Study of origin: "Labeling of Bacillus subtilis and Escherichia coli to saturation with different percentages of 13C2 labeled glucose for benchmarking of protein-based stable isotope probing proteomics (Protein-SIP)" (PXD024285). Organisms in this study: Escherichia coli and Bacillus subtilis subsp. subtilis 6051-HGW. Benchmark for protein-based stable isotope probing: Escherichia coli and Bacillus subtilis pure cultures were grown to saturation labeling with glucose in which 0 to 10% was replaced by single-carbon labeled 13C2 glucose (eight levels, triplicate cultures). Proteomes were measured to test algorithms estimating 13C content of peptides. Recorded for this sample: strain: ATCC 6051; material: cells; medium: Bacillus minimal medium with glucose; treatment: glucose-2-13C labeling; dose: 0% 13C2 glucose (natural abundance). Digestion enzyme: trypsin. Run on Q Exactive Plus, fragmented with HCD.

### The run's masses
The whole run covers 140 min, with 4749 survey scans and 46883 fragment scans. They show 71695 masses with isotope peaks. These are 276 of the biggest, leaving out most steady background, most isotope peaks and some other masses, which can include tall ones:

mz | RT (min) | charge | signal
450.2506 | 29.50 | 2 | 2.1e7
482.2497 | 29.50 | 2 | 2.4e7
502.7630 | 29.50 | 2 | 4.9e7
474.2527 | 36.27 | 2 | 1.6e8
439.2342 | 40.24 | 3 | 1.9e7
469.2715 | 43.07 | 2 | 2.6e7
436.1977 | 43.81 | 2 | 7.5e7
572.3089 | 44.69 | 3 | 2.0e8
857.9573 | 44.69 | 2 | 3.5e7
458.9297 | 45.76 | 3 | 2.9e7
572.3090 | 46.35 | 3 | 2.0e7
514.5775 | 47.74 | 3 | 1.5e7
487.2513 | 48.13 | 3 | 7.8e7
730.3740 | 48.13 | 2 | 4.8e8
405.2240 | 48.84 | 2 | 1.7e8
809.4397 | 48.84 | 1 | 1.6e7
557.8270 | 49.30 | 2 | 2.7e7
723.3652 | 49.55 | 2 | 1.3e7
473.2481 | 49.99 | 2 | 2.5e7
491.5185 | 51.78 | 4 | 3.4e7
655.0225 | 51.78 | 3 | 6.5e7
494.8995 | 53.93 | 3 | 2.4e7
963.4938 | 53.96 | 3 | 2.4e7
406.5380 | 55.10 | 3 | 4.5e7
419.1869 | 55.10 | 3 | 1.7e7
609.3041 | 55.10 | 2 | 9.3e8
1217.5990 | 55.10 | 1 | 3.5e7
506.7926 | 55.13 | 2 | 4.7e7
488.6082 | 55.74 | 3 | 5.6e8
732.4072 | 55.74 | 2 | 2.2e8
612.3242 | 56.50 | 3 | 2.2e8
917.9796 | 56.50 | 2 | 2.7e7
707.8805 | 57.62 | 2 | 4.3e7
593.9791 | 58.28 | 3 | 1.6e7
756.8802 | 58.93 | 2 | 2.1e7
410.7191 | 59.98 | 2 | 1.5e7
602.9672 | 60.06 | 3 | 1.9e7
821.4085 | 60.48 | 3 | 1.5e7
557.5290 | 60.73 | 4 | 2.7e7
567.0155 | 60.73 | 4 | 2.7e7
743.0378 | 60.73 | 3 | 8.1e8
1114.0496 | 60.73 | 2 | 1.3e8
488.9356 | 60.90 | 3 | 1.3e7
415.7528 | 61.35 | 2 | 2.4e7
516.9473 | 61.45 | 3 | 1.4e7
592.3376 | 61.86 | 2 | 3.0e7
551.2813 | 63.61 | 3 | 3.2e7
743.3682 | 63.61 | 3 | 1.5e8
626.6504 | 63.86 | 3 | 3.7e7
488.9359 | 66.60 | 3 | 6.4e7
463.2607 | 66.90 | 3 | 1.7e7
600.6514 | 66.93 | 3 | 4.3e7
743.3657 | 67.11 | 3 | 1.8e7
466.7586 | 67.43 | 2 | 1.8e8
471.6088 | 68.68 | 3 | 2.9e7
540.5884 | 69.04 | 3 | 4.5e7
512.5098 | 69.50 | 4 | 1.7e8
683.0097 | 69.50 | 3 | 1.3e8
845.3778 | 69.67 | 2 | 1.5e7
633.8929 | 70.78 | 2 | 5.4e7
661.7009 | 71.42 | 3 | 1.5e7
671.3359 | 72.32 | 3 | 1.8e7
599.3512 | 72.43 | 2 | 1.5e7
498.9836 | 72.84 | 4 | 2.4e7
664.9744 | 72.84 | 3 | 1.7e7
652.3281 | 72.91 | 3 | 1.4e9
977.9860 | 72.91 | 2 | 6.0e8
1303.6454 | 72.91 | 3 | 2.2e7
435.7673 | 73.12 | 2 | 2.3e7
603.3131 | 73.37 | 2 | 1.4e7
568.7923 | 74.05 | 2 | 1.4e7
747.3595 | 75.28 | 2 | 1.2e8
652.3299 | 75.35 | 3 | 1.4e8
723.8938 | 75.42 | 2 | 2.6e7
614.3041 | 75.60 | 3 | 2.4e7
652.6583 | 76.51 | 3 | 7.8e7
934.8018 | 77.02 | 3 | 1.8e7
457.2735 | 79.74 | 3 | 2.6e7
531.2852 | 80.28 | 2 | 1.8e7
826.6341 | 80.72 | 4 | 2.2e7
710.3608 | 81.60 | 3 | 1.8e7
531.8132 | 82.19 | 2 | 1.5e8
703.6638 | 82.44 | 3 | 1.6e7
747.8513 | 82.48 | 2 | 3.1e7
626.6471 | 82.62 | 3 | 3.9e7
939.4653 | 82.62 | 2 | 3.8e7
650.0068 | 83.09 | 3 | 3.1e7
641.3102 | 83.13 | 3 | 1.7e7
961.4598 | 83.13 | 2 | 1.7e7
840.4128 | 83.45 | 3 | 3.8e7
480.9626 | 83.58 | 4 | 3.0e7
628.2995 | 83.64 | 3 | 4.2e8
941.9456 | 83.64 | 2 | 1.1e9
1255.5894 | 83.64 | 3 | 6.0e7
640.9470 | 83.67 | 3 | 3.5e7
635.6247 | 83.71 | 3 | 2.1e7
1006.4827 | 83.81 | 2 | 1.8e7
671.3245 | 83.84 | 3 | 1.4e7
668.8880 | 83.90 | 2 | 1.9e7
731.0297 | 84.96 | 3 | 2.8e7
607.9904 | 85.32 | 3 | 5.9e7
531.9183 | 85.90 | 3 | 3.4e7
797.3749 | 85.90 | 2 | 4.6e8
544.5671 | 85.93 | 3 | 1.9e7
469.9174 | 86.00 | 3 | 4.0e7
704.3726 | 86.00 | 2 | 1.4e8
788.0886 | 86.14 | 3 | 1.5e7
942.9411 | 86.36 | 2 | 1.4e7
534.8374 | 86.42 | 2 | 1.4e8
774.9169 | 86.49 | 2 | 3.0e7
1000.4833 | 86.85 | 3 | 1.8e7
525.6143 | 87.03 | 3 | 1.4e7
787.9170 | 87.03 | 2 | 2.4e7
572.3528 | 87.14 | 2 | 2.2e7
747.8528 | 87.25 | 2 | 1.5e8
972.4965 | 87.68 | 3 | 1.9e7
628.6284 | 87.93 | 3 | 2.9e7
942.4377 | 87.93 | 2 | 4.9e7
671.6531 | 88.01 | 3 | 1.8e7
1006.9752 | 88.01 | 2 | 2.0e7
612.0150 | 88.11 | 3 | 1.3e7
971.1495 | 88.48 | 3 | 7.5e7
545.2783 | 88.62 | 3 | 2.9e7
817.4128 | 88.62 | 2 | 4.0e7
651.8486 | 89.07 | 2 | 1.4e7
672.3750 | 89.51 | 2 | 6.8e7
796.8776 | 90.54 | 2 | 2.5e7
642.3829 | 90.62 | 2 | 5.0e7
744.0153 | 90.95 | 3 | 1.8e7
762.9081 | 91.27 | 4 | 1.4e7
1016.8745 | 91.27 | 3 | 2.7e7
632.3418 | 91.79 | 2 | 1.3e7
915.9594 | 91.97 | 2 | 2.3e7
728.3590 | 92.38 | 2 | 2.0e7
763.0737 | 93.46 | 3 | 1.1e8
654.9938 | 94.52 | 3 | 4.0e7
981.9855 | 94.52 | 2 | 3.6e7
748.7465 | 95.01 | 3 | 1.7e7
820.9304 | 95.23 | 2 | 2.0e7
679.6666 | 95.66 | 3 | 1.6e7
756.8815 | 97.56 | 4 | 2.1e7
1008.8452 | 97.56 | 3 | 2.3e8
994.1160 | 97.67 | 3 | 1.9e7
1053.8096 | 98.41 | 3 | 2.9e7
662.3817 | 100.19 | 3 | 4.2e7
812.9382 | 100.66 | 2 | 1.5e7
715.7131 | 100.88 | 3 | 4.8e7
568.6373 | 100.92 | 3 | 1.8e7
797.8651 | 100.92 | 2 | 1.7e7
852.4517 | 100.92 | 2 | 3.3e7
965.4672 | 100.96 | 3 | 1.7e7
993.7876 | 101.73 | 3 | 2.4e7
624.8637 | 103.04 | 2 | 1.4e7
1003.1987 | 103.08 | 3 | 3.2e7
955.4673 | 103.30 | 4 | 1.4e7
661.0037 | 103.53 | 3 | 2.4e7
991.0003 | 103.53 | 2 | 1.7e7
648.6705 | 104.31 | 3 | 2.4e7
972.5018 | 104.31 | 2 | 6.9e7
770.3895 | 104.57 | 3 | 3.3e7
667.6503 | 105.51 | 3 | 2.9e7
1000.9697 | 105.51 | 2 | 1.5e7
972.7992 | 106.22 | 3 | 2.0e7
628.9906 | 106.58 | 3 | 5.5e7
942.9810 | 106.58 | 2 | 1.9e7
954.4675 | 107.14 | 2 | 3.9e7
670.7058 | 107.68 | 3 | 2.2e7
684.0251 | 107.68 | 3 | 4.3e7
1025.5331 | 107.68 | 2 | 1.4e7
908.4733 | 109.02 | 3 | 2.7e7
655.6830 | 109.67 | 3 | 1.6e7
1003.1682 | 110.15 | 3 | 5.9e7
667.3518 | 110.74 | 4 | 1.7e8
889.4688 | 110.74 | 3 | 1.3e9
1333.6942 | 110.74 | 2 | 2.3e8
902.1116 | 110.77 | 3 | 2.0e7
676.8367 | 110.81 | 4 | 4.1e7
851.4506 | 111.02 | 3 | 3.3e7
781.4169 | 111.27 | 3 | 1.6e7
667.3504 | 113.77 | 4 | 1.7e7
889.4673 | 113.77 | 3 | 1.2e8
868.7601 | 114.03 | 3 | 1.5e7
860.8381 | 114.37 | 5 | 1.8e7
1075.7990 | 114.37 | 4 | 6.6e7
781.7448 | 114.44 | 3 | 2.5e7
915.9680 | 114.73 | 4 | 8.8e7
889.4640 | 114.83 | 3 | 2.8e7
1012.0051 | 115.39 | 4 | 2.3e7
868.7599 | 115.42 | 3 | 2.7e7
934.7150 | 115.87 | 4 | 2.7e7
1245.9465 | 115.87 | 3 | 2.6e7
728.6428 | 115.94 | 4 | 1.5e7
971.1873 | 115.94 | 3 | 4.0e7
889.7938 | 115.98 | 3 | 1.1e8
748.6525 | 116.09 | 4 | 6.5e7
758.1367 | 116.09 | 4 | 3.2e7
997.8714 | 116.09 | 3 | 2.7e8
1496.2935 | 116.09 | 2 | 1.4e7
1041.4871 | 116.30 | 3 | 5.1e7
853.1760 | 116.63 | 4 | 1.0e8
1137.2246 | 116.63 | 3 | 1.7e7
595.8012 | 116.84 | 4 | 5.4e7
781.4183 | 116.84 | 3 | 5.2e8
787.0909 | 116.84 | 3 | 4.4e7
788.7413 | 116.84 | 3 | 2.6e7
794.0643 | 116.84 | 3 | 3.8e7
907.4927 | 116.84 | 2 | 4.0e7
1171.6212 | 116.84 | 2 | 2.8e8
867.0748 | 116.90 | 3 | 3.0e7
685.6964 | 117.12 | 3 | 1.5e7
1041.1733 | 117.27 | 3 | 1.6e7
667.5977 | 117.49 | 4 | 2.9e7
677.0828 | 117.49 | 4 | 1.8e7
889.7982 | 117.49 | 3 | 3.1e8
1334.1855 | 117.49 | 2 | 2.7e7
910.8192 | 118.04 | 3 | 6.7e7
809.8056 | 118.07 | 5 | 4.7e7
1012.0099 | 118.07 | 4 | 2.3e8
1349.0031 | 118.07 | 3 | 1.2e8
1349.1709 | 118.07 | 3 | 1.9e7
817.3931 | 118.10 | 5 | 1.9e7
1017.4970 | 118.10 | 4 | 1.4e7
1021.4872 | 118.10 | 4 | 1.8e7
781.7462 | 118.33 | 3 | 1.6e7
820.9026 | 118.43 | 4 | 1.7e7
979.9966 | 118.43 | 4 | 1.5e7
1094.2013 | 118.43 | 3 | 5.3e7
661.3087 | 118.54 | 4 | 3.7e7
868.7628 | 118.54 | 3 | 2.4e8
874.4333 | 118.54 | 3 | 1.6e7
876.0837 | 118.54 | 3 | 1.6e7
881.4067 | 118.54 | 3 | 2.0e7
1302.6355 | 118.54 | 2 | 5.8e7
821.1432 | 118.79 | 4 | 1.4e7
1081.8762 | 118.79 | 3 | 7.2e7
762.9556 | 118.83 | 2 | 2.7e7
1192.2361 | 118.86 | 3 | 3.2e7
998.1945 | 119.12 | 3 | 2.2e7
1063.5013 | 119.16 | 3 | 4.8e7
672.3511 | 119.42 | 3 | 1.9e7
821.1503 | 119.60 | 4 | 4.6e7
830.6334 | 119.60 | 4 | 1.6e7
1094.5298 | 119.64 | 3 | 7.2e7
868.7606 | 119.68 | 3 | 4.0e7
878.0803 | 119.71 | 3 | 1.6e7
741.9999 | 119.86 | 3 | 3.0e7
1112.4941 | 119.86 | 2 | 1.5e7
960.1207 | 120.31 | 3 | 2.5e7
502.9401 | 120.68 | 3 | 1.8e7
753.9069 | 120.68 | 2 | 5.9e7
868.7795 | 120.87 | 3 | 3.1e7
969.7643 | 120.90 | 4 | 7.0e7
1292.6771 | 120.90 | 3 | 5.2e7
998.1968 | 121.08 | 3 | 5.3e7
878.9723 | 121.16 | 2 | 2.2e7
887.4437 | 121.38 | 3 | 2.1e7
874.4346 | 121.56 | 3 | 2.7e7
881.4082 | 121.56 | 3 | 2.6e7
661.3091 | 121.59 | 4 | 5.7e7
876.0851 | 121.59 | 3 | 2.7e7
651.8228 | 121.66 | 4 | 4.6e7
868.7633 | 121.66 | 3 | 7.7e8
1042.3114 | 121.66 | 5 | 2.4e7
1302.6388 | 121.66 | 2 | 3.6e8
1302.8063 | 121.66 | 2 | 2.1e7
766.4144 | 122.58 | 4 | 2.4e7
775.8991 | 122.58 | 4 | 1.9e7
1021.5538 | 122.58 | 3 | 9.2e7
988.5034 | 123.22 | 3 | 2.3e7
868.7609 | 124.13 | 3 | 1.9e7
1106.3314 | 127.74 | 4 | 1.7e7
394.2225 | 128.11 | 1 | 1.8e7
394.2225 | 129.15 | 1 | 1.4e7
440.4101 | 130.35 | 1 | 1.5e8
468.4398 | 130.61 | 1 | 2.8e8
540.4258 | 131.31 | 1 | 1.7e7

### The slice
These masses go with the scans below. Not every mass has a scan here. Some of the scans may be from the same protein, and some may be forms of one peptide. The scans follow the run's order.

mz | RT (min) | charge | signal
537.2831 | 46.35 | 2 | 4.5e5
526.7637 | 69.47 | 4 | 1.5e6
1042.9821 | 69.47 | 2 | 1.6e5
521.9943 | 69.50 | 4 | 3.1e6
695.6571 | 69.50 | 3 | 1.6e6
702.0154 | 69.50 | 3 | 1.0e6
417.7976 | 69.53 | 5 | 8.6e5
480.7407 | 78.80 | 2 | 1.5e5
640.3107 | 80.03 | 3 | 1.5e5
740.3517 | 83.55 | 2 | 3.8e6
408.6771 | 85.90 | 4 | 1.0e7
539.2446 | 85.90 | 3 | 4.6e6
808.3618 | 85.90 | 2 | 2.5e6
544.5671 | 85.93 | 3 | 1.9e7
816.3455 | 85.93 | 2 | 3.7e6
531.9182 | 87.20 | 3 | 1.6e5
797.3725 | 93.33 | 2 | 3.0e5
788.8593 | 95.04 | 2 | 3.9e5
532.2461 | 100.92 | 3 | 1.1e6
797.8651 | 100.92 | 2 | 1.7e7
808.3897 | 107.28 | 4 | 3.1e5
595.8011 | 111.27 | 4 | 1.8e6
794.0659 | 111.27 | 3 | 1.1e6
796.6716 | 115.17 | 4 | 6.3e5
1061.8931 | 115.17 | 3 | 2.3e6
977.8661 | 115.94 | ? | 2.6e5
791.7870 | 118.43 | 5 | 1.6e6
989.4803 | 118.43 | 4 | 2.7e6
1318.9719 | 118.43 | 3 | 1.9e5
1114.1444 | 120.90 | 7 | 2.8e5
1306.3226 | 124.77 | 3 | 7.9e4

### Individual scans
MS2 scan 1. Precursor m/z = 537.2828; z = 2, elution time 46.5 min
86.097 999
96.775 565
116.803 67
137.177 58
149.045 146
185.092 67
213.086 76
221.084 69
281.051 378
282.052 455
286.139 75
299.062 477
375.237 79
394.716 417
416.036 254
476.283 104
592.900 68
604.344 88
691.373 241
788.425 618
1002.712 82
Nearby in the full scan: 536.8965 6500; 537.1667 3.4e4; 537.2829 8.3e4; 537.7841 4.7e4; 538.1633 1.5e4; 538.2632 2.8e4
What it could be:
#1 IGDPSQTISR 99%
Peak identities:
- immonium L/I, 86.097
- y7, 788.425
- y7^2, 394.716
- y6, 691.373
- y4, 476.283
- y5, 604.344
- y3, 375.237
- internal DP, 213.086
- b3, 286.139
- internal PS, 185.092

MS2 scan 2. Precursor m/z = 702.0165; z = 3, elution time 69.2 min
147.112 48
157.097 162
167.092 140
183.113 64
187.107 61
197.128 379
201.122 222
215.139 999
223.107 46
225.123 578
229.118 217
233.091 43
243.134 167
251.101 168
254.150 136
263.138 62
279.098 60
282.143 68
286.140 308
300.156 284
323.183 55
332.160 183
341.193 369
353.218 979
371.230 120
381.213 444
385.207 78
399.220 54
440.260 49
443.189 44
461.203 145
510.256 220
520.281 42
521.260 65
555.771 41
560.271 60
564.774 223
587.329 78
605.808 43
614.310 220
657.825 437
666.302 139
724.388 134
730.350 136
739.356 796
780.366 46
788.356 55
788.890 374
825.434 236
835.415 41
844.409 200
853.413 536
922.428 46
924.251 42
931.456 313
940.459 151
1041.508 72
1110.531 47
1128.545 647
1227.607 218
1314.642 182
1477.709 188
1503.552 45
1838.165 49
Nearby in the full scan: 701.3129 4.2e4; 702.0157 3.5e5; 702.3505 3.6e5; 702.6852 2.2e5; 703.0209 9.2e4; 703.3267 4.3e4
What it could be:
#1 ELGVEVYSVSTDTHFVH(cam)K 80%
#2 ELGVEVYSVSTDTHFVHK(cam) 5%
The site of the modification is ambiguous.
Peak identities under the best match:
- a2, 215.139
- y12^2, 739.356
- y9, 1128.545
- b2-H2O, 225.123
- y14^2, 853.413
- b4-H2O, 381.213
- y11^2, 657.825
- y13^2, 788.890
- y2, 341.193
- y16^2, 931.456
- internal GVE, 286.140
- b3, 300.156
- y6, 825.434
- y9^2, 564.774
- internal VE-CO, 201.122
- b5-H2O, 510.256
- y10^2, 614.310
- y10, 1227.607
- internal VE, 229.118
- y14-H2O^2, 844.409
- y12, 1477.709
- y11, 1314.642
- internal YS, 251.101
- b2, 243.134
- internal GV, 157.097
- y7, 940.459
- y12-H2O^2, 730.350
- y5, 724.388
- a4, 371.230
- internal GVEV, 385.207
- y4, 587.329
- y8, 1041.508
- b3-H2O, 282.143
- y8^2, 521.260
- internal VY, 263.138
- internal SV, 187.107
- y2-H2O, 323.183
- b4, 399.220
- y3, 440.260
- y1, 147.112
- y9-H2O, 1110.531
- internal YS-CO, 223.107
- internal YS-H2O, 233.091
- y9-H2O^2, 555.771

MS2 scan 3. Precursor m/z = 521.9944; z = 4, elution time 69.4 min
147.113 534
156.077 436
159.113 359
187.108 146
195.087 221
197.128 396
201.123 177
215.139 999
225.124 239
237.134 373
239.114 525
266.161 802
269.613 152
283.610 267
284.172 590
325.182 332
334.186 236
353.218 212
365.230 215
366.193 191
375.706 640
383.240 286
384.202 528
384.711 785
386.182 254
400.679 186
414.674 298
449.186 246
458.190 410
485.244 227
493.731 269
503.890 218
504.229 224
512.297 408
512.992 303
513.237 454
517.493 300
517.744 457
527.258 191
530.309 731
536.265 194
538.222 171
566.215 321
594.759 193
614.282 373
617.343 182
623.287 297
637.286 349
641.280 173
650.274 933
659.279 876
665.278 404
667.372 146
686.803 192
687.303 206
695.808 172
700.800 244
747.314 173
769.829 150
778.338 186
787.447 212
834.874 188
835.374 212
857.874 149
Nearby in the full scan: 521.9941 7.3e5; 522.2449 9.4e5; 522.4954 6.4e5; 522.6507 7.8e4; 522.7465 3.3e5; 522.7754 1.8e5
What it could be:
#1 ELGVEVYSVSTDTHFVHK and a calcium ion in place of two protons (+37.947 Da), position not fixed by the fragments 90%
Peak identities:
- a2, 215.139
- y2-H2O, 266.161
- y6^2, 384.711
- y4, 530.309
- y6-H2O^2, 375.706
- y2, 284.172
- y1, 147.113
- internal HFV, 384.202
- prec-NH3^4, 517.744
- y4-H2O, 512.297
- b6, 665.278
- a6, 637.286
- b5, 566.215
- prec-H2O^4, 517.493
- y3, 383.240
- internal THF, 386.182
- b2-H2O, 225.124
- y5^2, 334.186
- y3-H2O, 365.230
- y14-H2O^2+i, 835.374
- y9^2, 536.265
- y9-H2O^2, 527.258
- y14-H2O^2, 834.874
- b14^2, 778.338
- a5, 538.222
- y5, 667.372

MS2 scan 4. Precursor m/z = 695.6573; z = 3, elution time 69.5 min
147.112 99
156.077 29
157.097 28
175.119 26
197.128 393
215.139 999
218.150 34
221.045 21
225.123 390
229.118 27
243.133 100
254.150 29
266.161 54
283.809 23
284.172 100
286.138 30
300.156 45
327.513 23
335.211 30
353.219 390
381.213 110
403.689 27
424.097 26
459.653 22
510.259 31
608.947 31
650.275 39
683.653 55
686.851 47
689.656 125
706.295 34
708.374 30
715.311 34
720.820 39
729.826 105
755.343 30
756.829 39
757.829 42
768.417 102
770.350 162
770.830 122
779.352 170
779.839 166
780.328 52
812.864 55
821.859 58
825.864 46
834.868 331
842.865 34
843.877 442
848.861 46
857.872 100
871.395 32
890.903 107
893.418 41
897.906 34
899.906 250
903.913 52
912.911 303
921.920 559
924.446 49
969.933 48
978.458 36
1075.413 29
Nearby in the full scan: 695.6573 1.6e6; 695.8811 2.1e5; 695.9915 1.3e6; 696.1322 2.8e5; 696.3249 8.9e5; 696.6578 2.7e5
What it could be:
#1 ELGVEVYSVSTDTHFVHK with a calcium ion in place of two protons (+37.947 Da) (unlocalised) 90%
Peak identities:
- a2, 215.139
- y16^2, 921.920
- y14^2, 843.877
- b2-H2O, 225.123
- y14-H2O^2, 834.868
- y16-H2O^2, 912.911
- y13^2, 779.352
- y13-H2O^2, 770.350
- prec-H2O^3, 689.656
- y13-NH3^2, 770.830
- b4-H2O, 381.213
- y12^2, 729.826
- y6, 768.417
- y2, 284.172
- b2, 243.133
- y1, 147.112
- y2-H2O, 266.161
- b17^2, 969.933
- b3, 300.156
- y15^2, 893.418
- y12-H2O^2, 720.820
- y17^2, 978.458
- b15-H2O^2, 842.865
- b5-H2O, 510.259
- internal GVE, 286.138
- internal GV, 157.097
- internal VE, 229.118

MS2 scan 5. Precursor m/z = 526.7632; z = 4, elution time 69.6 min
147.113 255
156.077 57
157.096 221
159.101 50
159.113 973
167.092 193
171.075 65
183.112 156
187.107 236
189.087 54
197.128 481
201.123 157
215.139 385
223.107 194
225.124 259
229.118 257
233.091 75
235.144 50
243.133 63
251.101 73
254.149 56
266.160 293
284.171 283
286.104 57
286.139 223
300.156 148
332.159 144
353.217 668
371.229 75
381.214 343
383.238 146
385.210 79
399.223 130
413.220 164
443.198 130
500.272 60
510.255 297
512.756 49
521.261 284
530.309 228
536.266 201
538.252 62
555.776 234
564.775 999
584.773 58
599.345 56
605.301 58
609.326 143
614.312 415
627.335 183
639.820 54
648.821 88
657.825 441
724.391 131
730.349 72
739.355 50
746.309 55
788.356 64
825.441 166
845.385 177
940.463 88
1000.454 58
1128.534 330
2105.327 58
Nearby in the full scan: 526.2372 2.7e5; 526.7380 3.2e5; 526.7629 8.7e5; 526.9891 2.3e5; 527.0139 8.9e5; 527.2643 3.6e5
Relative to scan 4, this peptide measures about 19.07 Da heavier. The peaks in common include that scan's b2, b3, y1 and y2. Shifted by that mass, divided by the ion's charge: that scan's y12^2 to 739.355.
What it could be:
#1 ELGVEVYSVSTDTH(cam)FVHK 90%
Peak identities:
- y9^2, 564.775
- internal SV-CO, 159.113
- y11^2, 657.825
- y10^2, 614.312
- a2, 215.139
- b4-H2O, 381.214
- y9, 1128.534
- b5-H2O, 510.255
- y2-H2O, 266.160
- y8^2, 521.261
- y2, 284.171
- b2-H2O, 225.124
- internal VE, 229.118
- y1, 147.113
- internal SV, 187.107
- y9-H2O^2, 555.776
- y4, 530.309
- internal GVE, 286.139
- internal GV, 157.096
- internal YS-CO, 223.107
- b6, 627.335
- y6, 825.441
- y6^2, 413.220
- internal VE-CO, 201.123
- b3, 300.156
- y3, 383.238
- b6-H2O, 609.326
- y5, 724.391
- b4, 399.223
- y7, 940.463
- y11-H2O^2, 648.821
- internal GVEV, 385.210
- internal YS-H2O, 233.091
- a4, 371.229
- internal YS, 251.101
- y12-H2O^2, 730.349
- internal ST-H2O, 171.075
- b2, 243.133
- y10-H2O^2, 605.301
- internal ST, 189.087
- y12^2, 739.355
- y8-NH3^2, 512.756

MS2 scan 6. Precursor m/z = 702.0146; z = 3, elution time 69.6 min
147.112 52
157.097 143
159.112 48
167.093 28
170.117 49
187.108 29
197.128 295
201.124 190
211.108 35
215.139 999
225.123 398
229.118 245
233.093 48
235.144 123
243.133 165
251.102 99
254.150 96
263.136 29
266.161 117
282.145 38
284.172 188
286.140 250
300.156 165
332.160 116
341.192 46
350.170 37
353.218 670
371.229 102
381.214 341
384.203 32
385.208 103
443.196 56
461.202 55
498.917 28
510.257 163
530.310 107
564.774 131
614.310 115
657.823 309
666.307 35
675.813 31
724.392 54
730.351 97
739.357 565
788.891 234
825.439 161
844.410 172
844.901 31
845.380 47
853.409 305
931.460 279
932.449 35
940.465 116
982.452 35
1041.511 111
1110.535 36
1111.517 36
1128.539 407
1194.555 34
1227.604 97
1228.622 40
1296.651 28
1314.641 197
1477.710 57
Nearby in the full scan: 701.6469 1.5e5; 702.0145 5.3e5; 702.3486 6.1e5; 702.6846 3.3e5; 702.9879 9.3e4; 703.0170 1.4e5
Same neutral mass as scan 5, in a different charge state and at about the same time. The peaks in common include scan 5's y5, y6, y7, y9, y9^2, y10^2, y11^2 and y12^2.
What it could be:
#1 ELGVEVYSVSTDTH(cam)FVHK 90%
Peak identities:
- a2, 215.139
- y12^2, 739.357
- y9, 1128.539
- b2-H2O, 225.123
- b4-H2O, 381.214
- y11^2, 657.823
- y14^2, 853.409
- y16^2, 931.460
- internal GVE, 286.140
- internal VE, 229.118
- y13^2, 788.891
- y11, 1314.641
- internal VE-CO, 201.124
- y2, 284.172
- y14-H2O^2, 844.410
- b2, 243.133
- b3, 300.156
- b5-H2O, 510.257
- y6, 825.439
- internal GV, 157.097
- y9^2, 564.774
- y2-H2O, 266.161
- internal VYS-H2O, 332.160
- y7, 940.465
- y10^2, 614.310
- y8, 1041.511
- y4, 530.310
- internal GVEV, 385.208
- internal YS, 251.102
- y12-H2O^2, 730.351
- y10, 1227.604
- y12, 1477.710
- y5, 724.392
- y1, 147.112
- internal YS-H2O, 233.093
- internal SV-CO, 159.112
- b3-H2O, 282.145
- internal VYS, 350.170
- y9-NH3, 1111.517
- y9-H2O, 1110.535
- internal VE-H2O, 211.108
- internal FVH, 384.203
- y14-NH3^2, 844.901
- internal SV, 187.108
- y11-H2O, 1296.651

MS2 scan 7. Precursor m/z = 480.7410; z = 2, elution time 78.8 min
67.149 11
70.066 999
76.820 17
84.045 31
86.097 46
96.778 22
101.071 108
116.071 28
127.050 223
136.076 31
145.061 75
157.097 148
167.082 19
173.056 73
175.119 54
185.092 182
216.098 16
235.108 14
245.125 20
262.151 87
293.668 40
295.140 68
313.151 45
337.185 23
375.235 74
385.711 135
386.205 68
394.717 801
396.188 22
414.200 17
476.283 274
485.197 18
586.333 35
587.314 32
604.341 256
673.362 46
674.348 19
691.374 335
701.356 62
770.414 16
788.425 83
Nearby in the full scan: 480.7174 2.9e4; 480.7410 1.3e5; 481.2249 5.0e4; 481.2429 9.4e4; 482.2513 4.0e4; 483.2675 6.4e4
Compared with scan 1, the neutral mass is about 113.08 Da lighter. The peaks in common include scan 1's y3, y4, y5, y6, y7 and y7^2. Shifted by that mass: scan 1's b3 to 173.056 (b2 here).
What it could be:
#1 GDPSQTISR 99%
Peak identities:
- immonium P, 70.066
- y7^2, 394.717
- y6, 691.374
- y4, 476.283
- y5, 604.341
- internal PS, 185.092
- internal PS-CO, 157.097
- y7-H2O^2, 385.711
- immonium Q, 101.071
- y2, 262.151
- y7, 788.425
- a2, 145.061
- y3, 375.235
- b2, 173.056
- y7-NH3^2, 386.205
- internal PSQ-H2O, 295.140
- y1, 175.119
- immonium L/I, 86.097
- y6-H2O, 673.362
- internal PSQ, 313.151
- y5-H2O^2, 293.668
- y5-H2O, 586.333
- y5-NH3, 587.314
- immonium Q-NH3, 84.045
- y6-H2O^2, 337.185
- y2-NH3, 245.125
- internal PS-H2O, 167.082
- y6-NH3, 674.348
- b5, 485.197
- internal PSQT, 414.200
- y7-H2O, 770.414
- internal SQ, 216.098

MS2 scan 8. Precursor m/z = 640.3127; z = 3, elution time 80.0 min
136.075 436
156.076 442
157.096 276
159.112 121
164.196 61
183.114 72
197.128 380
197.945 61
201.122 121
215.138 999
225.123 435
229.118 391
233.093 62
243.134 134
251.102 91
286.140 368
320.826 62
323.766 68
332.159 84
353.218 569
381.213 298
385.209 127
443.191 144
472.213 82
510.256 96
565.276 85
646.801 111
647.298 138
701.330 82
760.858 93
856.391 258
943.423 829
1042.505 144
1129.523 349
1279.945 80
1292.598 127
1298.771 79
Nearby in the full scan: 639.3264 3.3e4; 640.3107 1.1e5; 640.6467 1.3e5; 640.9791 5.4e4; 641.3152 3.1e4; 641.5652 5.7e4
Against scan 6, the neutral mass is about 185.11 Da lighter. The peaks in common include that scan's b2. Shifted by that mass, divided by the ion's charge: that scan's y8 to 856.391 (y7 here), y9 to 943.423 (y8 here), y9^2 to 472.213 (y8^2 here), y10 to 1042.505 (y9 here), y11 to 1129.523 (y10 here).
What it could be:
#1 ELGVEVYSVSTDTHFVH 99%
Peak identities:
- a2, 215.138
- y8, 943.423
- y1, 156.076
- immonium Y, 136.075
- b2-H2O, 225.123
- internal VE, 229.118
- internal GVE, 286.140
- y10, 1129.523
- b4-H2O, 381.213
- internal GV, 157.096
- y7, 856.391
- y9, 1042.505
- y11^2+i, 647.298
- b2, 243.134
- internal GVEV, 385.209
- y11, 1292.598
- internal VE-CO, 201.122
- y11^2, 646.801
- b5-H2O, 510.256
- y13^2, 760.858
- internal YS, 251.102
- y10^2, 565.276
- y8^2, 472.213
- internal YS-H2O, 233.093

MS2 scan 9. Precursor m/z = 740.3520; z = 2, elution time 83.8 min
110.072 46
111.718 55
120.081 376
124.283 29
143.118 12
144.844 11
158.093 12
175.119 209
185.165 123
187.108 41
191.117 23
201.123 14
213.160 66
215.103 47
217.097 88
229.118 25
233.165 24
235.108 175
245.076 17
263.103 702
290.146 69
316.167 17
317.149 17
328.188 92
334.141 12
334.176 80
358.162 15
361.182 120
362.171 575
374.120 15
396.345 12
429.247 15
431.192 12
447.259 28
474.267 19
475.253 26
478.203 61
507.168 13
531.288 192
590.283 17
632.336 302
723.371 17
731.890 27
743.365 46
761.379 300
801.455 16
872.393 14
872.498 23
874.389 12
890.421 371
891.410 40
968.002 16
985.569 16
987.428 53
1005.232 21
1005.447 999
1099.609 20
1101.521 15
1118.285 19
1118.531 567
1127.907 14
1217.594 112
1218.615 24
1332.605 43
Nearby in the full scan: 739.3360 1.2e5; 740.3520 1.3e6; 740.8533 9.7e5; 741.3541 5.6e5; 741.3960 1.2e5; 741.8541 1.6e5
What it could be:
#1 FDVLDEETGLADR 99%
Peak identities:
- y9, 1005.447
- b2, 263.103
- b3, 362.171
- y10, 1118.531
- immonium F, 120.081
- y8, 890.421
- y6, 632.336
- y7, 761.379
- y1, 175.119
- y5, 531.288
- a2, 235.108
- internal VL-CO, 185.165
- y3, 361.182
- y11, 1217.594
- internal DVL, 328.188
- a3, 334.176
- y2, 290.146
- internal VL, 213.160
- y9-H2O, 987.428
- internal DV, 215.103
- y7-H2O, 743.365
- internal DV-CO, 187.108
- a4, 447.259
- b4, 475.253
- internal LD, 229.118
- y4, 474.267
- internal DE, 245.076
- b5, 590.283
- internal LDE, 358.162
- internal DEE, 374.120
- internal LD-CO, 201.123
- y1-NH3, 158.093

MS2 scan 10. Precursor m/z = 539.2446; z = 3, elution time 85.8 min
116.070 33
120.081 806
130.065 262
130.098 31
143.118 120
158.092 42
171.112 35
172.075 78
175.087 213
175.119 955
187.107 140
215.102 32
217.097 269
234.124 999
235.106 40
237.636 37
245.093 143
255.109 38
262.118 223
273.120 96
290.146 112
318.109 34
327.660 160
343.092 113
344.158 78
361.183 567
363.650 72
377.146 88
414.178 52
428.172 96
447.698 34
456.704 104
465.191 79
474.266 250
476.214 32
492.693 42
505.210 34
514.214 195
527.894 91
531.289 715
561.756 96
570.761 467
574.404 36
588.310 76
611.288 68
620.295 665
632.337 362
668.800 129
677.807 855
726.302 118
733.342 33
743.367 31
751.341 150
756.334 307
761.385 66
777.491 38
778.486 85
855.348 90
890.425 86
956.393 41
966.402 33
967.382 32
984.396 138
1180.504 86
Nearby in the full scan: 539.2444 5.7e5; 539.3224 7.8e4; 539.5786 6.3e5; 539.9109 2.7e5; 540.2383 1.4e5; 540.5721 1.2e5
Against scan 9, the neutral mass is about 136.02 Da heavier. Shared peaks include scan 9's y1, y2, y3, y4, y5, y6, y7 and y8. Shifted by that mass: that scan's b5 to 726.302 (b6 here).
What it could be:
#1 NFDVLDEETGLADR with a sodium ion in place of a proton (+21.982 Da); the site is not settled 90%
Peak identities:
- a2, 234.124
- y1, 175.119
- y12^2, 677.807
- immonium F, 120.081
- y5, 531.289
- y11^2, 620.295
- y3, 361.183
- y10^2, 570.761
- y6, 632.337
- y4, 474.266
- b2, 262.118
- y9^2, 514.214
- y13^2, 751.341
- b2-NH3, 245.093
- internal DV-CO, 187.107
- b8, 984.396
- y12-H2O^2, 668.800
- internal GL-CO, 143.118
- b6, 726.302
- y2, 290.146
- y2-NH3, 273.120
- y10-H2O^2, 561.756
- b7, 855.348
- b3, 377.146
- y8, 890.425
- y3-NH3, 344.158
- y11-H2O^2, 611.288
- y7, 761.385
- y1-NH3, 158.092
- a8, 956.393
- y4^2, 237.636
- internal GL, 171.112
- y9-H2O^2, 505.210
- internal DV, 215.102
- b4, 476.214
- y7-H2O, 743.367

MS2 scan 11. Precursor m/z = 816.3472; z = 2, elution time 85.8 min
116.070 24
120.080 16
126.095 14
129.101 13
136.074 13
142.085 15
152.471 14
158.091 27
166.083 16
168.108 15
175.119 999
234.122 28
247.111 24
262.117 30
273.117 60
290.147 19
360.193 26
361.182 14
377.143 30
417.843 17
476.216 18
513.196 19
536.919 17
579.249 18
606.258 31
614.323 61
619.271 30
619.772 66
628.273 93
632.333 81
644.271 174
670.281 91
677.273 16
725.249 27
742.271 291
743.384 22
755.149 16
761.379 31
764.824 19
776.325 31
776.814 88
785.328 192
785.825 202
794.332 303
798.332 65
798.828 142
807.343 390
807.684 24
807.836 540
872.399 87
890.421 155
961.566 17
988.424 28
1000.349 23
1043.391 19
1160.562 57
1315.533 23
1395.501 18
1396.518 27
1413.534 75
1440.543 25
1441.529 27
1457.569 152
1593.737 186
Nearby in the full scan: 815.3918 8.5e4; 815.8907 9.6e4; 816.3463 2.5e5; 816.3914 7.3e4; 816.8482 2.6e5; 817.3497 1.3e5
Compared with scan 10, the neutral mass is about 15.97 Da heavier. Shared peaks include that scan's b3, b4, y1, y2, y3, y6, y7 and y8. Shifted by that mass, divided by the ion's charge: that scan's b6 to 742.271, b8 to 1000.349, y11^2 to 628.273.
What it could be:
#1 NFDVLDEETGLADR and a calcium ion in place of two protons (+37.947 Da), position not fixed by the fragments 90%
Peak identities:
- y1, 175.119
- prec-NH3^2, 807.836
- prec-H2O^2, 807.343
- b6, 742.271
- y8, 890.421
- b13, 1457.569
- y11^2, 628.273
- y8-H2O, 872.399
- y6, 632.333
- y6-H2O, 614.323
- y2-NH3, 273.117
- y7, 761.379
- y11-H2O^2, 619.271
- b3, 377.143
- b2, 262.117
- a2, 234.122
- b6-NH3, 725.249
- y1-NH3, 158.091
- b13-NH3, 1440.543
- b8, 1000.349
- y9-H2O^2, 513.196
- y9, 1043.391
- y2, 290.147
- b4, 476.216
- y12-NH3^2, 677.273
- immonium F, 120.080
- y3, 361.182

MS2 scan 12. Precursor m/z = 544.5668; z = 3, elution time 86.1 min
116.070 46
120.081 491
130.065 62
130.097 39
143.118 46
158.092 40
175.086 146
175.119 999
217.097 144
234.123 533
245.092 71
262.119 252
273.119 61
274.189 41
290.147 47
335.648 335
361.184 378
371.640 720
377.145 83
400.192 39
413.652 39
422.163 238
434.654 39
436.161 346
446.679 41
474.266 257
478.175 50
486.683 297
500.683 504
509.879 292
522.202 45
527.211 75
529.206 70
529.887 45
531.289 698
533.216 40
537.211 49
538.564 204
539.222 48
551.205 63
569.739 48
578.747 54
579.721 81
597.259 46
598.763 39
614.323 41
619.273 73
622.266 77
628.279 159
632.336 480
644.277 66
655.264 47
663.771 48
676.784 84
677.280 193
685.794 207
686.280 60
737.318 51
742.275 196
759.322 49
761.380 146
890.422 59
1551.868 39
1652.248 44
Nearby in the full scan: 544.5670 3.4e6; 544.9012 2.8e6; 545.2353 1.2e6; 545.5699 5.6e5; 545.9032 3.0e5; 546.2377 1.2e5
The same neutral mass as scan 11, in a different charge state and at about the same time. The peaks in common include scan 11's b6, y1, y2, y3, y6, y7, y8 and y11^2.
What it could be:
#1 NFDVLDEETGLADR with a calcium ion in place of two protons (+37.947 Da) (unlocalised) 90%
Peak identities:
- y1, 175.119
- y5, 531.289
- a2, 234.123
- immonium F, 120.081
- y6, 632.336
- y3, 361.184
- y4, 474.266
- b2, 262.119
- y12^2, 685.794
- prec-H2O^3, 538.564
- b6, 742.275
- y12-NH3^2, 677.280
- y11^2, 628.279
- y7, 761.380
- y12-H2O^2, 676.784
- b3, 377.145
- y11-H2O^2, 619.273
- b2-NH3, 245.092
- y2-NH3, 273.119
- y8, 890.422
- y10^2, 578.747
- y13^2, 759.322
- y10-H2O^2, 569.739
- y2, 290.147
- y9^2, 522.202
- y6-H2O, 614.323
- y1-NH3, 158.092

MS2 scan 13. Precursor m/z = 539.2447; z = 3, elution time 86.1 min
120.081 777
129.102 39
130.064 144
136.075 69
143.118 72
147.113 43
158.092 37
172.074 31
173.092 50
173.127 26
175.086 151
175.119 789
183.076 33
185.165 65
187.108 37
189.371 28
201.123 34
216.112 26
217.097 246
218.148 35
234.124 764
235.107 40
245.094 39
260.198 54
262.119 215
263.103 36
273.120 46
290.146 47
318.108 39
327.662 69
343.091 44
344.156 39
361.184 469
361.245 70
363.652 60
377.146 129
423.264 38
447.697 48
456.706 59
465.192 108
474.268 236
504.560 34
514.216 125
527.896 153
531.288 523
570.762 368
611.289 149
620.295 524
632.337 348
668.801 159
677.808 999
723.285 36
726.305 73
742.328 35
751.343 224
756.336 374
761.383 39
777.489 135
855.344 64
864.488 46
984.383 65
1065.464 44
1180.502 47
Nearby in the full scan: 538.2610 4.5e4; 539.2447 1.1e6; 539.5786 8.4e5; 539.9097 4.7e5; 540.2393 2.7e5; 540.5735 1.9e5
The same precursor as scan 10 and at about the same time. Shared peaks include that scan's y5, y6, y7, y9^2, y10^2, y11^2, y12^2 and y13^2.
What it could be:
#1 NFDVLDEETGLADR + a sodium ion in place of a proton (+21.982 Da) (site open) 90%
Peak identities:
- y12^2, 677.808
- y1, 175.119
- immonium F, 120.081
- a2, 234.124
- y11^2, 620.295
- y5, 531.288
- y3, 361.184
- y10^2, 570.762
- y6, 632.337
- y4, 474.268
- y13^2, 751.343
- b2, 262.119
- y12-H2O^2, 668.801
- y11-H2O^2, 611.289
- b3, 377.146
- y9^2, 514.216
- b6, 726.305
- b8, 984.383
- b7, 855.344
- y2, 290.146
- y2-NH3, 273.120
- internal FD-CO, 235.107
- b2-NH3, 245.094
- y3-NH3, 344.156
- y7, 761.383
- y1-NH3, 158.092
- internal FD, 263.103

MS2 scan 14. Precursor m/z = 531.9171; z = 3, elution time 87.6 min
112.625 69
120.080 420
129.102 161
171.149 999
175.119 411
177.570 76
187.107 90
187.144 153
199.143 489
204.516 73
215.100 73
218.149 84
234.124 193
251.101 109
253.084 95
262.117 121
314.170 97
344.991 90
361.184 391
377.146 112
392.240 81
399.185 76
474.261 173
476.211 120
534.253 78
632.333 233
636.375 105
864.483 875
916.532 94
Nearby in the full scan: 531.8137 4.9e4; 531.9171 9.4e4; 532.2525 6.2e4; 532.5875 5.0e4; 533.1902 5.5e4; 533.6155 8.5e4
Relative to scan 10, the neutral mass is about 21.98 Da lighter. Shared peaks include that scan's b2, b3, b4, y1, y3, y4 and y6.
What it could be:
#1 NFDVLDEETGLADR 99%
Peak identities:
- immonium F, 120.080
- y1, 175.119
- y3, 361.184
- y6, 632.333
- a2, 234.124
- y4, 474.261
- b2, 262.117
- b4, 476.211
- b3, 377.146

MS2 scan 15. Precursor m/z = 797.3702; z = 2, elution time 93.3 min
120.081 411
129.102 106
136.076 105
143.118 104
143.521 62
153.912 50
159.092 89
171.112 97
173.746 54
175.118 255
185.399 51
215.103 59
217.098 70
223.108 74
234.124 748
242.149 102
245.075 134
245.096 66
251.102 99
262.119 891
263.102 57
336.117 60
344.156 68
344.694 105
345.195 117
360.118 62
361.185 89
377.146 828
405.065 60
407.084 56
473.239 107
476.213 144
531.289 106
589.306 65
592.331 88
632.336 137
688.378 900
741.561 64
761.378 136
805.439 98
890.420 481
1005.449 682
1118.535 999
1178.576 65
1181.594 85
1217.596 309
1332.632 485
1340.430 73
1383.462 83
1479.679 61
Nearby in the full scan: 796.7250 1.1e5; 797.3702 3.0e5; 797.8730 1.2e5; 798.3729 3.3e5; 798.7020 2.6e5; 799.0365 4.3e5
The same neutral mass as scan 14, in a different charge state, but 6 min later. Recurring here: that scan's b2, b3, b4, y1, y3 and y6.
What it could be:
#1 NFDVLDEETGLADR 99%
Peak identities:
- y10, 1118.535
- b2, 262.119
- b3, 377.146
- a2, 234.124
- y9, 1005.449
- y12, 1332.632
- y8, 890.420
- immonium F, 120.081
- y11, 1217.596
- y1, 175.118
- b4, 476.213
- y6, 632.336
- y7, 761.378
- internal DE, 245.075
- y5, 531.289
- internal GL-CO, 143.118
- internal GLA, 242.149
- internal GL, 171.112
- y3, 361.185
- y3-NH3, 344.156
- b2-NH3, 245.096
- b5, 589.306
- b3-NH3, 360.118
- y13, 1479.679
- internal DV, 215.103
- internal FD, 263.102

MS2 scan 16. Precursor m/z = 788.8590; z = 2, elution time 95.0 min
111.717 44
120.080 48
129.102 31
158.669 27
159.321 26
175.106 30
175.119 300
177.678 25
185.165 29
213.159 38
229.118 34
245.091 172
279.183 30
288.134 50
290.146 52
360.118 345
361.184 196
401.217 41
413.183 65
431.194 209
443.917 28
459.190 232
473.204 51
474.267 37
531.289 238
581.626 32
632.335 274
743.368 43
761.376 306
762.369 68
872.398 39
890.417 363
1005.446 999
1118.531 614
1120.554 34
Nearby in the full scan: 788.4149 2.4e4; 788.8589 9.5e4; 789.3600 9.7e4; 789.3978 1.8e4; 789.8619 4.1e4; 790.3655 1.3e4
Compared with scan 15, the neutral mass is about 17.02 Da lighter. The peaks in common include scan 15's y1, y3, y5, y6, y7, y8, y9 and y10. Moved by the same mass: scan 15's b2 to 245.091, b3 to 360.118, b4 to 459.190.
What it could be:
#1 N(-nh3)FDVLDEETGLADR 75%
#2 something else 25%
Peak identities:
- y9, 1005.446
- y10, 1118.531
- y8, 890.417
- b3, 360.118
- y7, 761.376
- y1, 175.119
- y6, 632.335
- y5, 531.289
- b4, 459.190
- a4, 431.194
- y3, 361.184
- b2, 245.091
- y2, 290.146
- immonium F, 120.080
- y7-H2O, 743.368
- internal VL, 213.159
- y4, 474.267
- internal LD, 229.118
- internal VL-CO, 185.165

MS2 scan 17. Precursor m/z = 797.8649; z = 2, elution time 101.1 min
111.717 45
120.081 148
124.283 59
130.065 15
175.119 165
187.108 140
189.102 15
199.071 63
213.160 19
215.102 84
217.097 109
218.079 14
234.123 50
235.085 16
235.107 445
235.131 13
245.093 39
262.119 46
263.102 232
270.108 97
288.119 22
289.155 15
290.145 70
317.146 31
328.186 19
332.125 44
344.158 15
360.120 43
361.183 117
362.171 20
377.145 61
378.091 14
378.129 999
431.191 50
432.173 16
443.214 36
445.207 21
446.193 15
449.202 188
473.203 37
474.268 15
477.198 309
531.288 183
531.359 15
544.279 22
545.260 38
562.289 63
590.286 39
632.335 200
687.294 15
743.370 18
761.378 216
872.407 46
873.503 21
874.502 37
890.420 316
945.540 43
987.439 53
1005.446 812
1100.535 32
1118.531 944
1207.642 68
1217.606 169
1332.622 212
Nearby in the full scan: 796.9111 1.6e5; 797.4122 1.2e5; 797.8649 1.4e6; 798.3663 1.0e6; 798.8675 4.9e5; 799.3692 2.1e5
Relative to scan 14, this peptide measures about 0.99 Da heavier. Recurring here: that scan's y1, y3, y4 and y6. Shifted by that mass: scan 14's b2 to 263.102, b3 to 378.129, b4 to 477.198.
What it could be:
#1 N(deam)FDVLDEETGLADR 98%
Peak identities:
- b3, 378.129
- y10, 1118.531
- y9, 1005.446
- a2, 235.107
- y8, 890.420
- b4, 477.198
- b2, 263.102
- y7, 761.378
- y12, 1332.622
- y6, 632.335
- a4, 449.202
- y5, 531.288
- y11, 1217.606
- y1, 175.119
- immonium F, 120.081
- internal DV-CO, 187.108
- y3, 361.183
- internal ETG-H2O, 270.108
- internal DV, 215.102
- y2, 290.145
- a5, 562.289
- y9-H2O, 987.439
- y8-H2O, 872.407
- b3-H2O, 360.120
- b5, 590.286
- b2-H2O, 245.093
- internal DVLD, 443.214
- internal ETG, 288.119
- internal FDV, 362.171
- internal VL, 213.160
- internal DVL, 328.186
- y7-H2O, 743.370
- y4, 474.268
- b6-H2O, 687.294
- y3-NH3, 344.158

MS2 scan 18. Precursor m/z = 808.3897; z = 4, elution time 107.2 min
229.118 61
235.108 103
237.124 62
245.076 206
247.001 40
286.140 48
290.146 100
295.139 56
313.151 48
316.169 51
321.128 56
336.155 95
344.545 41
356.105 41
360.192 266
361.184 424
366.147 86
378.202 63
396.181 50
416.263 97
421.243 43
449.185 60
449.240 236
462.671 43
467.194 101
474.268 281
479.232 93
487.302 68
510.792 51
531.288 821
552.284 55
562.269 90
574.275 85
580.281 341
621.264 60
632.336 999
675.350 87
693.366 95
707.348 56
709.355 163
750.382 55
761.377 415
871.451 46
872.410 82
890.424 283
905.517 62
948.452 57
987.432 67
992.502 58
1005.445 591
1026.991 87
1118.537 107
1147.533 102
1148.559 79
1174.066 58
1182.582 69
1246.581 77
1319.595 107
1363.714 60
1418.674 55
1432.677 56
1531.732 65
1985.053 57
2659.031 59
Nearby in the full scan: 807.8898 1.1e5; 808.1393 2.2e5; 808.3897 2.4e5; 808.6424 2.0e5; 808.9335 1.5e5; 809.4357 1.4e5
What it could be:
#1 ITYAMIGDPSQTISRN(deam)FDVLDEETGLADR via the M+2 peak 70%
#2 ITYAMIGDPSQ(deam)TISRNFDVLDEETGLADR via the M+2 peak 20%
Peak identities under the best match:
- y6, 632.336
- y5, 531.288
- y9, 1005.445
- y3, 361.184
- y7, 761.377
- b5, 580.281
- y8, 890.424
- y4, 474.268
- b3-H2O, 360.192
- b4, 449.240
- internal DE, 245.076
- y10, 1118.537
- internal YA, 235.108
- internal TYAM, 467.194
- y2, 290.146
- b6, 693.366
- internal TYA, 336.155
- internal YAMI, 479.232
- b5-H2O, 562.269
- b6-H2O, 675.350
- internal YAM, 366.147
- y8-H2O, 872.410
- y21^2, 1182.582
- y9-H2O, 987.432
- b3, 378.202
- internal LD, 229.118
- y21-NH3^2, 1174.066
- internal PSQ-H2O, 295.139
- a5, 552.284
- b7, 750.382
- internal AMI, 316.169
- internal PSQ, 313.151
- internal IGD, 286.140
- a4, 421.243

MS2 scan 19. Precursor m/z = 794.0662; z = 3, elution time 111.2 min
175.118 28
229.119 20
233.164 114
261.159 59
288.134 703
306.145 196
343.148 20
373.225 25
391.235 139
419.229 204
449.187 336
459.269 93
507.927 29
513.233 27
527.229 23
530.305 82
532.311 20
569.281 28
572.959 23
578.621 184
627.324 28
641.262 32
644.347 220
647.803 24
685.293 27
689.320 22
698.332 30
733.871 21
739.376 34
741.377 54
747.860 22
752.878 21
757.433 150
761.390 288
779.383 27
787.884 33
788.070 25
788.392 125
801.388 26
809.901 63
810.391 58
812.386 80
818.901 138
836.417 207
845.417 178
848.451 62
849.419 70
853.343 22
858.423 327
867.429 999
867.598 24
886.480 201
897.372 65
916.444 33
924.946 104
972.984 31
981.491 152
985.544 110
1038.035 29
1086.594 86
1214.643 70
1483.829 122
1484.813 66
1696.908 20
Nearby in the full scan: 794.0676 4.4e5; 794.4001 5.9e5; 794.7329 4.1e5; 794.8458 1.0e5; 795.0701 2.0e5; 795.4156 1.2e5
What it could be:
#1 GTFIIDPDGVIQTVEINAGGIGR with a calcium ion in place of two protons (+37.947 Da); the site is not settled 90%
Peak identities:
- y17^2, 867.429
- b3-H2O, 288.134
- y17-H2O^2, 858.423
- y7, 644.347
- b4, 419.229
- y9, 886.480
- b3, 306.145
- y19^2, 981.491
- y8, 757.433
- a4, 391.235
- y16^2, 818.901
- prec-NH3^3, 788.392
- y15, 1483.829
- internal FI-CO, 233.164
- y10, 985.544
- y18^2, 924.946
- y5, 459.269
- y11, 1086.594
- y6, 530.305
- y12, 1214.643
- b8, 897.372
- y16-H2O^2, 809.901
- internal FI, 261.159
- y16-NH3^2, 810.391
- y21^3, 741.377
- y18-NH3^2, 916.444
- y19-NH3^2, 972.984
- y20^2, 1038.035
- y7-NH3, 627.324
- y1, 175.118
- prec-H2O^3, 788.070
- internal ID, 229.119
- b5, 532.311

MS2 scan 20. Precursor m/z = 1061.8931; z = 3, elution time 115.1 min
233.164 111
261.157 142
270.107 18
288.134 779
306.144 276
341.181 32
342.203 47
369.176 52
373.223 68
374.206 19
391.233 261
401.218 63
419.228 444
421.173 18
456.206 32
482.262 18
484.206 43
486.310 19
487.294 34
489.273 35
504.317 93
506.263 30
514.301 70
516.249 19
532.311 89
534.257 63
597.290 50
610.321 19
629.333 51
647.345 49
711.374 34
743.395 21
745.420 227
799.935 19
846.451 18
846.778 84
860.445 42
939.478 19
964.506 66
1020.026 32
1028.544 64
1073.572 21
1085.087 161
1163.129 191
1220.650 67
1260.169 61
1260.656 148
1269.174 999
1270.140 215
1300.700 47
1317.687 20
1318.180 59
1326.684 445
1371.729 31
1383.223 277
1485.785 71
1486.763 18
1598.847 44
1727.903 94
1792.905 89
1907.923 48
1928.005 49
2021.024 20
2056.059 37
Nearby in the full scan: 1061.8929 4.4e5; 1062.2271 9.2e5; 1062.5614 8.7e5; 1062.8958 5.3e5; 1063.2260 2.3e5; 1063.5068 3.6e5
Compared with scan 19, the neutral mass is about 803.48 Da heavier. Shared peaks include scan 19's b3, b4 and b5. Shifted by that mass, divided by the ion's charge: scan 19's y16^2 to 1220.650 (y24^2 here), y17^2 to 1269.174 (y25^2 here), y18^2 to 1326.684 (y26^2 here), y19^2 to 1383.223 (y27^2 here).
What it could be:
#1 GTFIIDPDGVIQTVEINAGGIGRDASNLVNK 99%
Peak identities:
- y25^2, 1269.174
- b3-H2O, 288.134
- y26^2, 1326.684
- b4, 419.228
- y27^2, 1383.223
- b3, 306.144
- a4, 391.233
- y7, 745.420
- y23^2, 1163.129
- y21^2, 1085.087
- y25-NH3^2, 1260.656
- y2, 261.157
- y17, 1727.903
- a5, 504.317
- b5, 532.311
- y15, 1485.785
- b5-H2O, 514.301
- y24^2, 1220.650
- y19^2, 964.506
- y20^2, 1028.544
- b4-H2O, 401.218
- y25-H2O^2, 1260.169
- y26-NH3^2, 1318.180
- internal PDGV, 369.176
- b6-H2O, 629.333
- y19, 1928.005
- b6, 647.345
- y13, 1300.700
- internal IID, 342.203
- y16, 1598.847
- y8, 860.445
- y20, 2056.059
- internal FIID, 489.273
- y20-NH3^2, 1020.026
- y14, 1371.729
- y15^2, 743.395
- y10, 1073.572
- y26-H2O^2, 1317.687
- internal PDGVIQ, 610.321
- y16^2, 799.935
- internal PDGVI, 482.262
- internal PDG, 270.107

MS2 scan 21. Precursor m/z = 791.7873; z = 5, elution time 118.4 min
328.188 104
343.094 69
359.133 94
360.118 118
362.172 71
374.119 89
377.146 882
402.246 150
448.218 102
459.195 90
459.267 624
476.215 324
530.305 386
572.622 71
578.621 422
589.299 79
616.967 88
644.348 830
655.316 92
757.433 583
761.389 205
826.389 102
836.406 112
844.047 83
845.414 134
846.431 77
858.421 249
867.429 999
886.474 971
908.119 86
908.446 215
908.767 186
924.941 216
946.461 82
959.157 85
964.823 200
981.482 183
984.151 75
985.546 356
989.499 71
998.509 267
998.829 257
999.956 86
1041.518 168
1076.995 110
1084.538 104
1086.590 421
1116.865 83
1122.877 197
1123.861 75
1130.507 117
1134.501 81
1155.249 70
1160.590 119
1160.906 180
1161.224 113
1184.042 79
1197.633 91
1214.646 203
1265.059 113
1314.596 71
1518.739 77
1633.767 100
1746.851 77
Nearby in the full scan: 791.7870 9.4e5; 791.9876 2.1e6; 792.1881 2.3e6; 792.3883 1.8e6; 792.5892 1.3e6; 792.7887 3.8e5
Compared with scan 15, the neutral mass is about 2361.17 Da heavier. Recurring here: scan 15's b3, b4 and b5.
What it could be:
#1 NFDVLDEETGLADRGTFIIDPDGVIQTVEINAGGIGR + a potassium ion in place of a proton (+37.956 Da) (site open) 90%
Peak identities:
- y17^2, 867.429
- y9, 886.474
- b3, 377.146
- y7, 644.348
- y5, 459.267
- y8, 757.433
- y11, 1086.590
- y6, 530.305
- y10, 985.546
- b4, 476.215
- y29^3, 998.509
- y17-H2O^2, 858.421
- y18^2, 924.941
- y26^3+i, 908.446
- y12, 1214.646
- y28^3, 964.823
- y32^3, 1122.877
- y19^2, 981.482
- y30^3, 1041.518
- y4, 402.246
- b3-NH3, 360.118
- b23^2, 1265.059
- internal DVL, 328.188
- y31^3, 1084.538
- a4, 448.218
- b3-H2O, 359.133
- y12-NH3, 1197.633
- internal DEE, 374.119
- y26^3, 908.119
- b5, 589.299
- internal FDV, 362.172
- b24^2, 1314.596

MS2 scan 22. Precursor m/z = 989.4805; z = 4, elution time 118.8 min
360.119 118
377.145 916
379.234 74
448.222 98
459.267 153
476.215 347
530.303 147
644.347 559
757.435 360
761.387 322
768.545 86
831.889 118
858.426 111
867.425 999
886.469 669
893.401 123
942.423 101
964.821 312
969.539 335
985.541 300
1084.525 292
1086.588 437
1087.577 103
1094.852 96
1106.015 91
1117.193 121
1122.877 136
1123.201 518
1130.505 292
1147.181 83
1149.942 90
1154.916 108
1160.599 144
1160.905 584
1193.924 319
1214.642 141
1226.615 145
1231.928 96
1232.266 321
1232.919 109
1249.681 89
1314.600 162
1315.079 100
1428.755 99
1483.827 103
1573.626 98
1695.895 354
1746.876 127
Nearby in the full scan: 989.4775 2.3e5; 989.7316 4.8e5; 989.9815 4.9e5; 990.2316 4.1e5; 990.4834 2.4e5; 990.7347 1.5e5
What it could be: unknown

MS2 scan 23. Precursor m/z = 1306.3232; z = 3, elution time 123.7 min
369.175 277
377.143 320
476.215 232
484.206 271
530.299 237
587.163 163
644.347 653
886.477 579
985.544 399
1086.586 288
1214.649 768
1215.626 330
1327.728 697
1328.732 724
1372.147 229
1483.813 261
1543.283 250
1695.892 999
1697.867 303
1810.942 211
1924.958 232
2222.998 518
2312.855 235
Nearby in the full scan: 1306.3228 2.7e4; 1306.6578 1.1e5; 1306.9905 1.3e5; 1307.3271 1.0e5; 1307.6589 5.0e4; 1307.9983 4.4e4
Against scan 21, this peptide measures about 37.95 Da lighter. The peaks in common include scan 21's b3, b4, y6, y7, y9, y10, y11 and y12.
What it could be:
#1 NFDVLDEETGLADRGTFIIDPDGVIQTVEINAGGIGR 90%
Peak identities:
- y17, 1695.892
- y12, 1214.649
- y13+i, 1328.732
- y13, 1327.728
- y7, 644.347
- y9, 886.477
- y10, 985.544
- b3, 377.143
- y11, 1086.586
- internal PDGV, 369.175
- y15, 1483.813
- y6, 530.299
- b4, 476.215
- y18, 1810.942

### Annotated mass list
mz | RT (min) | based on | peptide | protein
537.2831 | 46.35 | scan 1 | IGDPSQTISR | ahpC
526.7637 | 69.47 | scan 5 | ELGVEVYSVSTDTH(cam)FVHK | ahpC
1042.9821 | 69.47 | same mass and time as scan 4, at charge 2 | ELGVEVYSVSTDTHFVHK plus a calcium ion in place of two protons (+37.947 Da), site not determined | ahpC
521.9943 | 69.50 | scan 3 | ELGVEVYSVSTDTHFVHK + a calcium ion in place of two protons (+37.947 Da) (site open) | ahpC
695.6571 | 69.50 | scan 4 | ELGVEVYSVSTDTHFVHK plus a calcium ion in place of two protons (+37.947 Da), site not determined | ahpC
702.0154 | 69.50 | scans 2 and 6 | ELGVEVYSVSTDTH(cam)FVHK | ahpC
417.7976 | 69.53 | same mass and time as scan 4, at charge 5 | ELGVEVYSVSTDTHFVHK + a calcium ion in place of two protons (+37.947 Da) (site open) | ahpC
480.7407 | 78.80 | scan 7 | GDPSQTISR | ahpC
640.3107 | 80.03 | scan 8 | ELGVEVYSVSTDTHFVH | ahpC
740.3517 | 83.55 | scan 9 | FDVLDEETGLADR | ahpC
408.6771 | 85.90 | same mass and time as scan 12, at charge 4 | NFDVLDEETGLADR plus a calcium ion in place of two protons (+37.947 Da), site not determined | ahpC
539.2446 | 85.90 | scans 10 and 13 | NFDVLDEETGLADR plus a sodium ion in place of a proton (+21.982 Da), site not determined | ahpC
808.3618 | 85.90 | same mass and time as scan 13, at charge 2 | NFDVLDEETGLADR with a sodium ion in place of a proton (+21.982 Da); the site is not settled | ahpC
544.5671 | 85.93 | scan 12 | NFDVLDEETGLADR plus a calcium ion in place of two protons (+37.947 Da), site not determined | ahpC
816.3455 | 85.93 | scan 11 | NFDVLDEETGLADR with a calcium ion in place of two protons (+37.947 Da) (unlocalised) | ahpC
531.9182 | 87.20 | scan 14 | NFDVLDEETGLADR | ahpC
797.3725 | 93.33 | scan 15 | NFDVLDEETGLADR | ahpC
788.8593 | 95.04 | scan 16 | N(-nh3)FDVLDEETGLADR (uncertain) | ahpC, if the peptide is right
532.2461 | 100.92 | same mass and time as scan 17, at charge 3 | N(deam)FDVLDEETGLADR | ahpC
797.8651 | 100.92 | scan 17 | N(deam)FDVLDEETGLADR | ahpC
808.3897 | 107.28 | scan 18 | ITYAMIGDPSQTISRN(deam)FDVLDEETGLADR via the M+2 peak (uncertain) | ahpC
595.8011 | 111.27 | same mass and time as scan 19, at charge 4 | GTFIIDPDGVIQTVEINAGGIGR and a calcium ion in place of two protons (+37.947 Da), position not fixed by the fragments | ahpC
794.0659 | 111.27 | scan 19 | GTFIIDPDGVIQTVEINAGGIGR plus a calcium ion in place of two protons (+37.947 Da), site not determined | ahpC
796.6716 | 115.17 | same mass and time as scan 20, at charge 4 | GTFIIDPDGVIQTVEINAGGIGRDASNLVNK | ahpC
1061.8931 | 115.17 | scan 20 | GTFIIDPDGVIQTVEINAGGIGRDASNLVNK | ahpC
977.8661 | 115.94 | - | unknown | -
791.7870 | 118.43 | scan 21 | NFDVLDEETGLADRGTFIIDPDGVIQTVEINAGGIGR plus a potassium ion in place of a proton (+37.956 Da), site not determined | ahpC
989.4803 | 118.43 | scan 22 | unknown | -
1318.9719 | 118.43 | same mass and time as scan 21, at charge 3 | NFDVLDEETGLADRGTFIIDPDGVIQTVEINAGGIGR and a potassium ion in place of a proton (+37.956 Da), position not fixed by the fragments | ahpC
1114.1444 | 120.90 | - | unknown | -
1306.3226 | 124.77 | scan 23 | NFDVLDEETGLADRGTFIIDPDGVIQTVEINAGGIGR | ahpC

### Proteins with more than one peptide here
- Scans 1, 2, 3, 4, 5, 6, 7, 8, 9, 10, 11, 12, 13, 14, 15, 17, 18, 19, 20, 21 and 23: 10 peptides of Alkyl hydroperoxide reductase C (ahpC, P80239). These scans cover residues 63-80 and 92-151 of its 187 residues. Scan 16 may belong here too.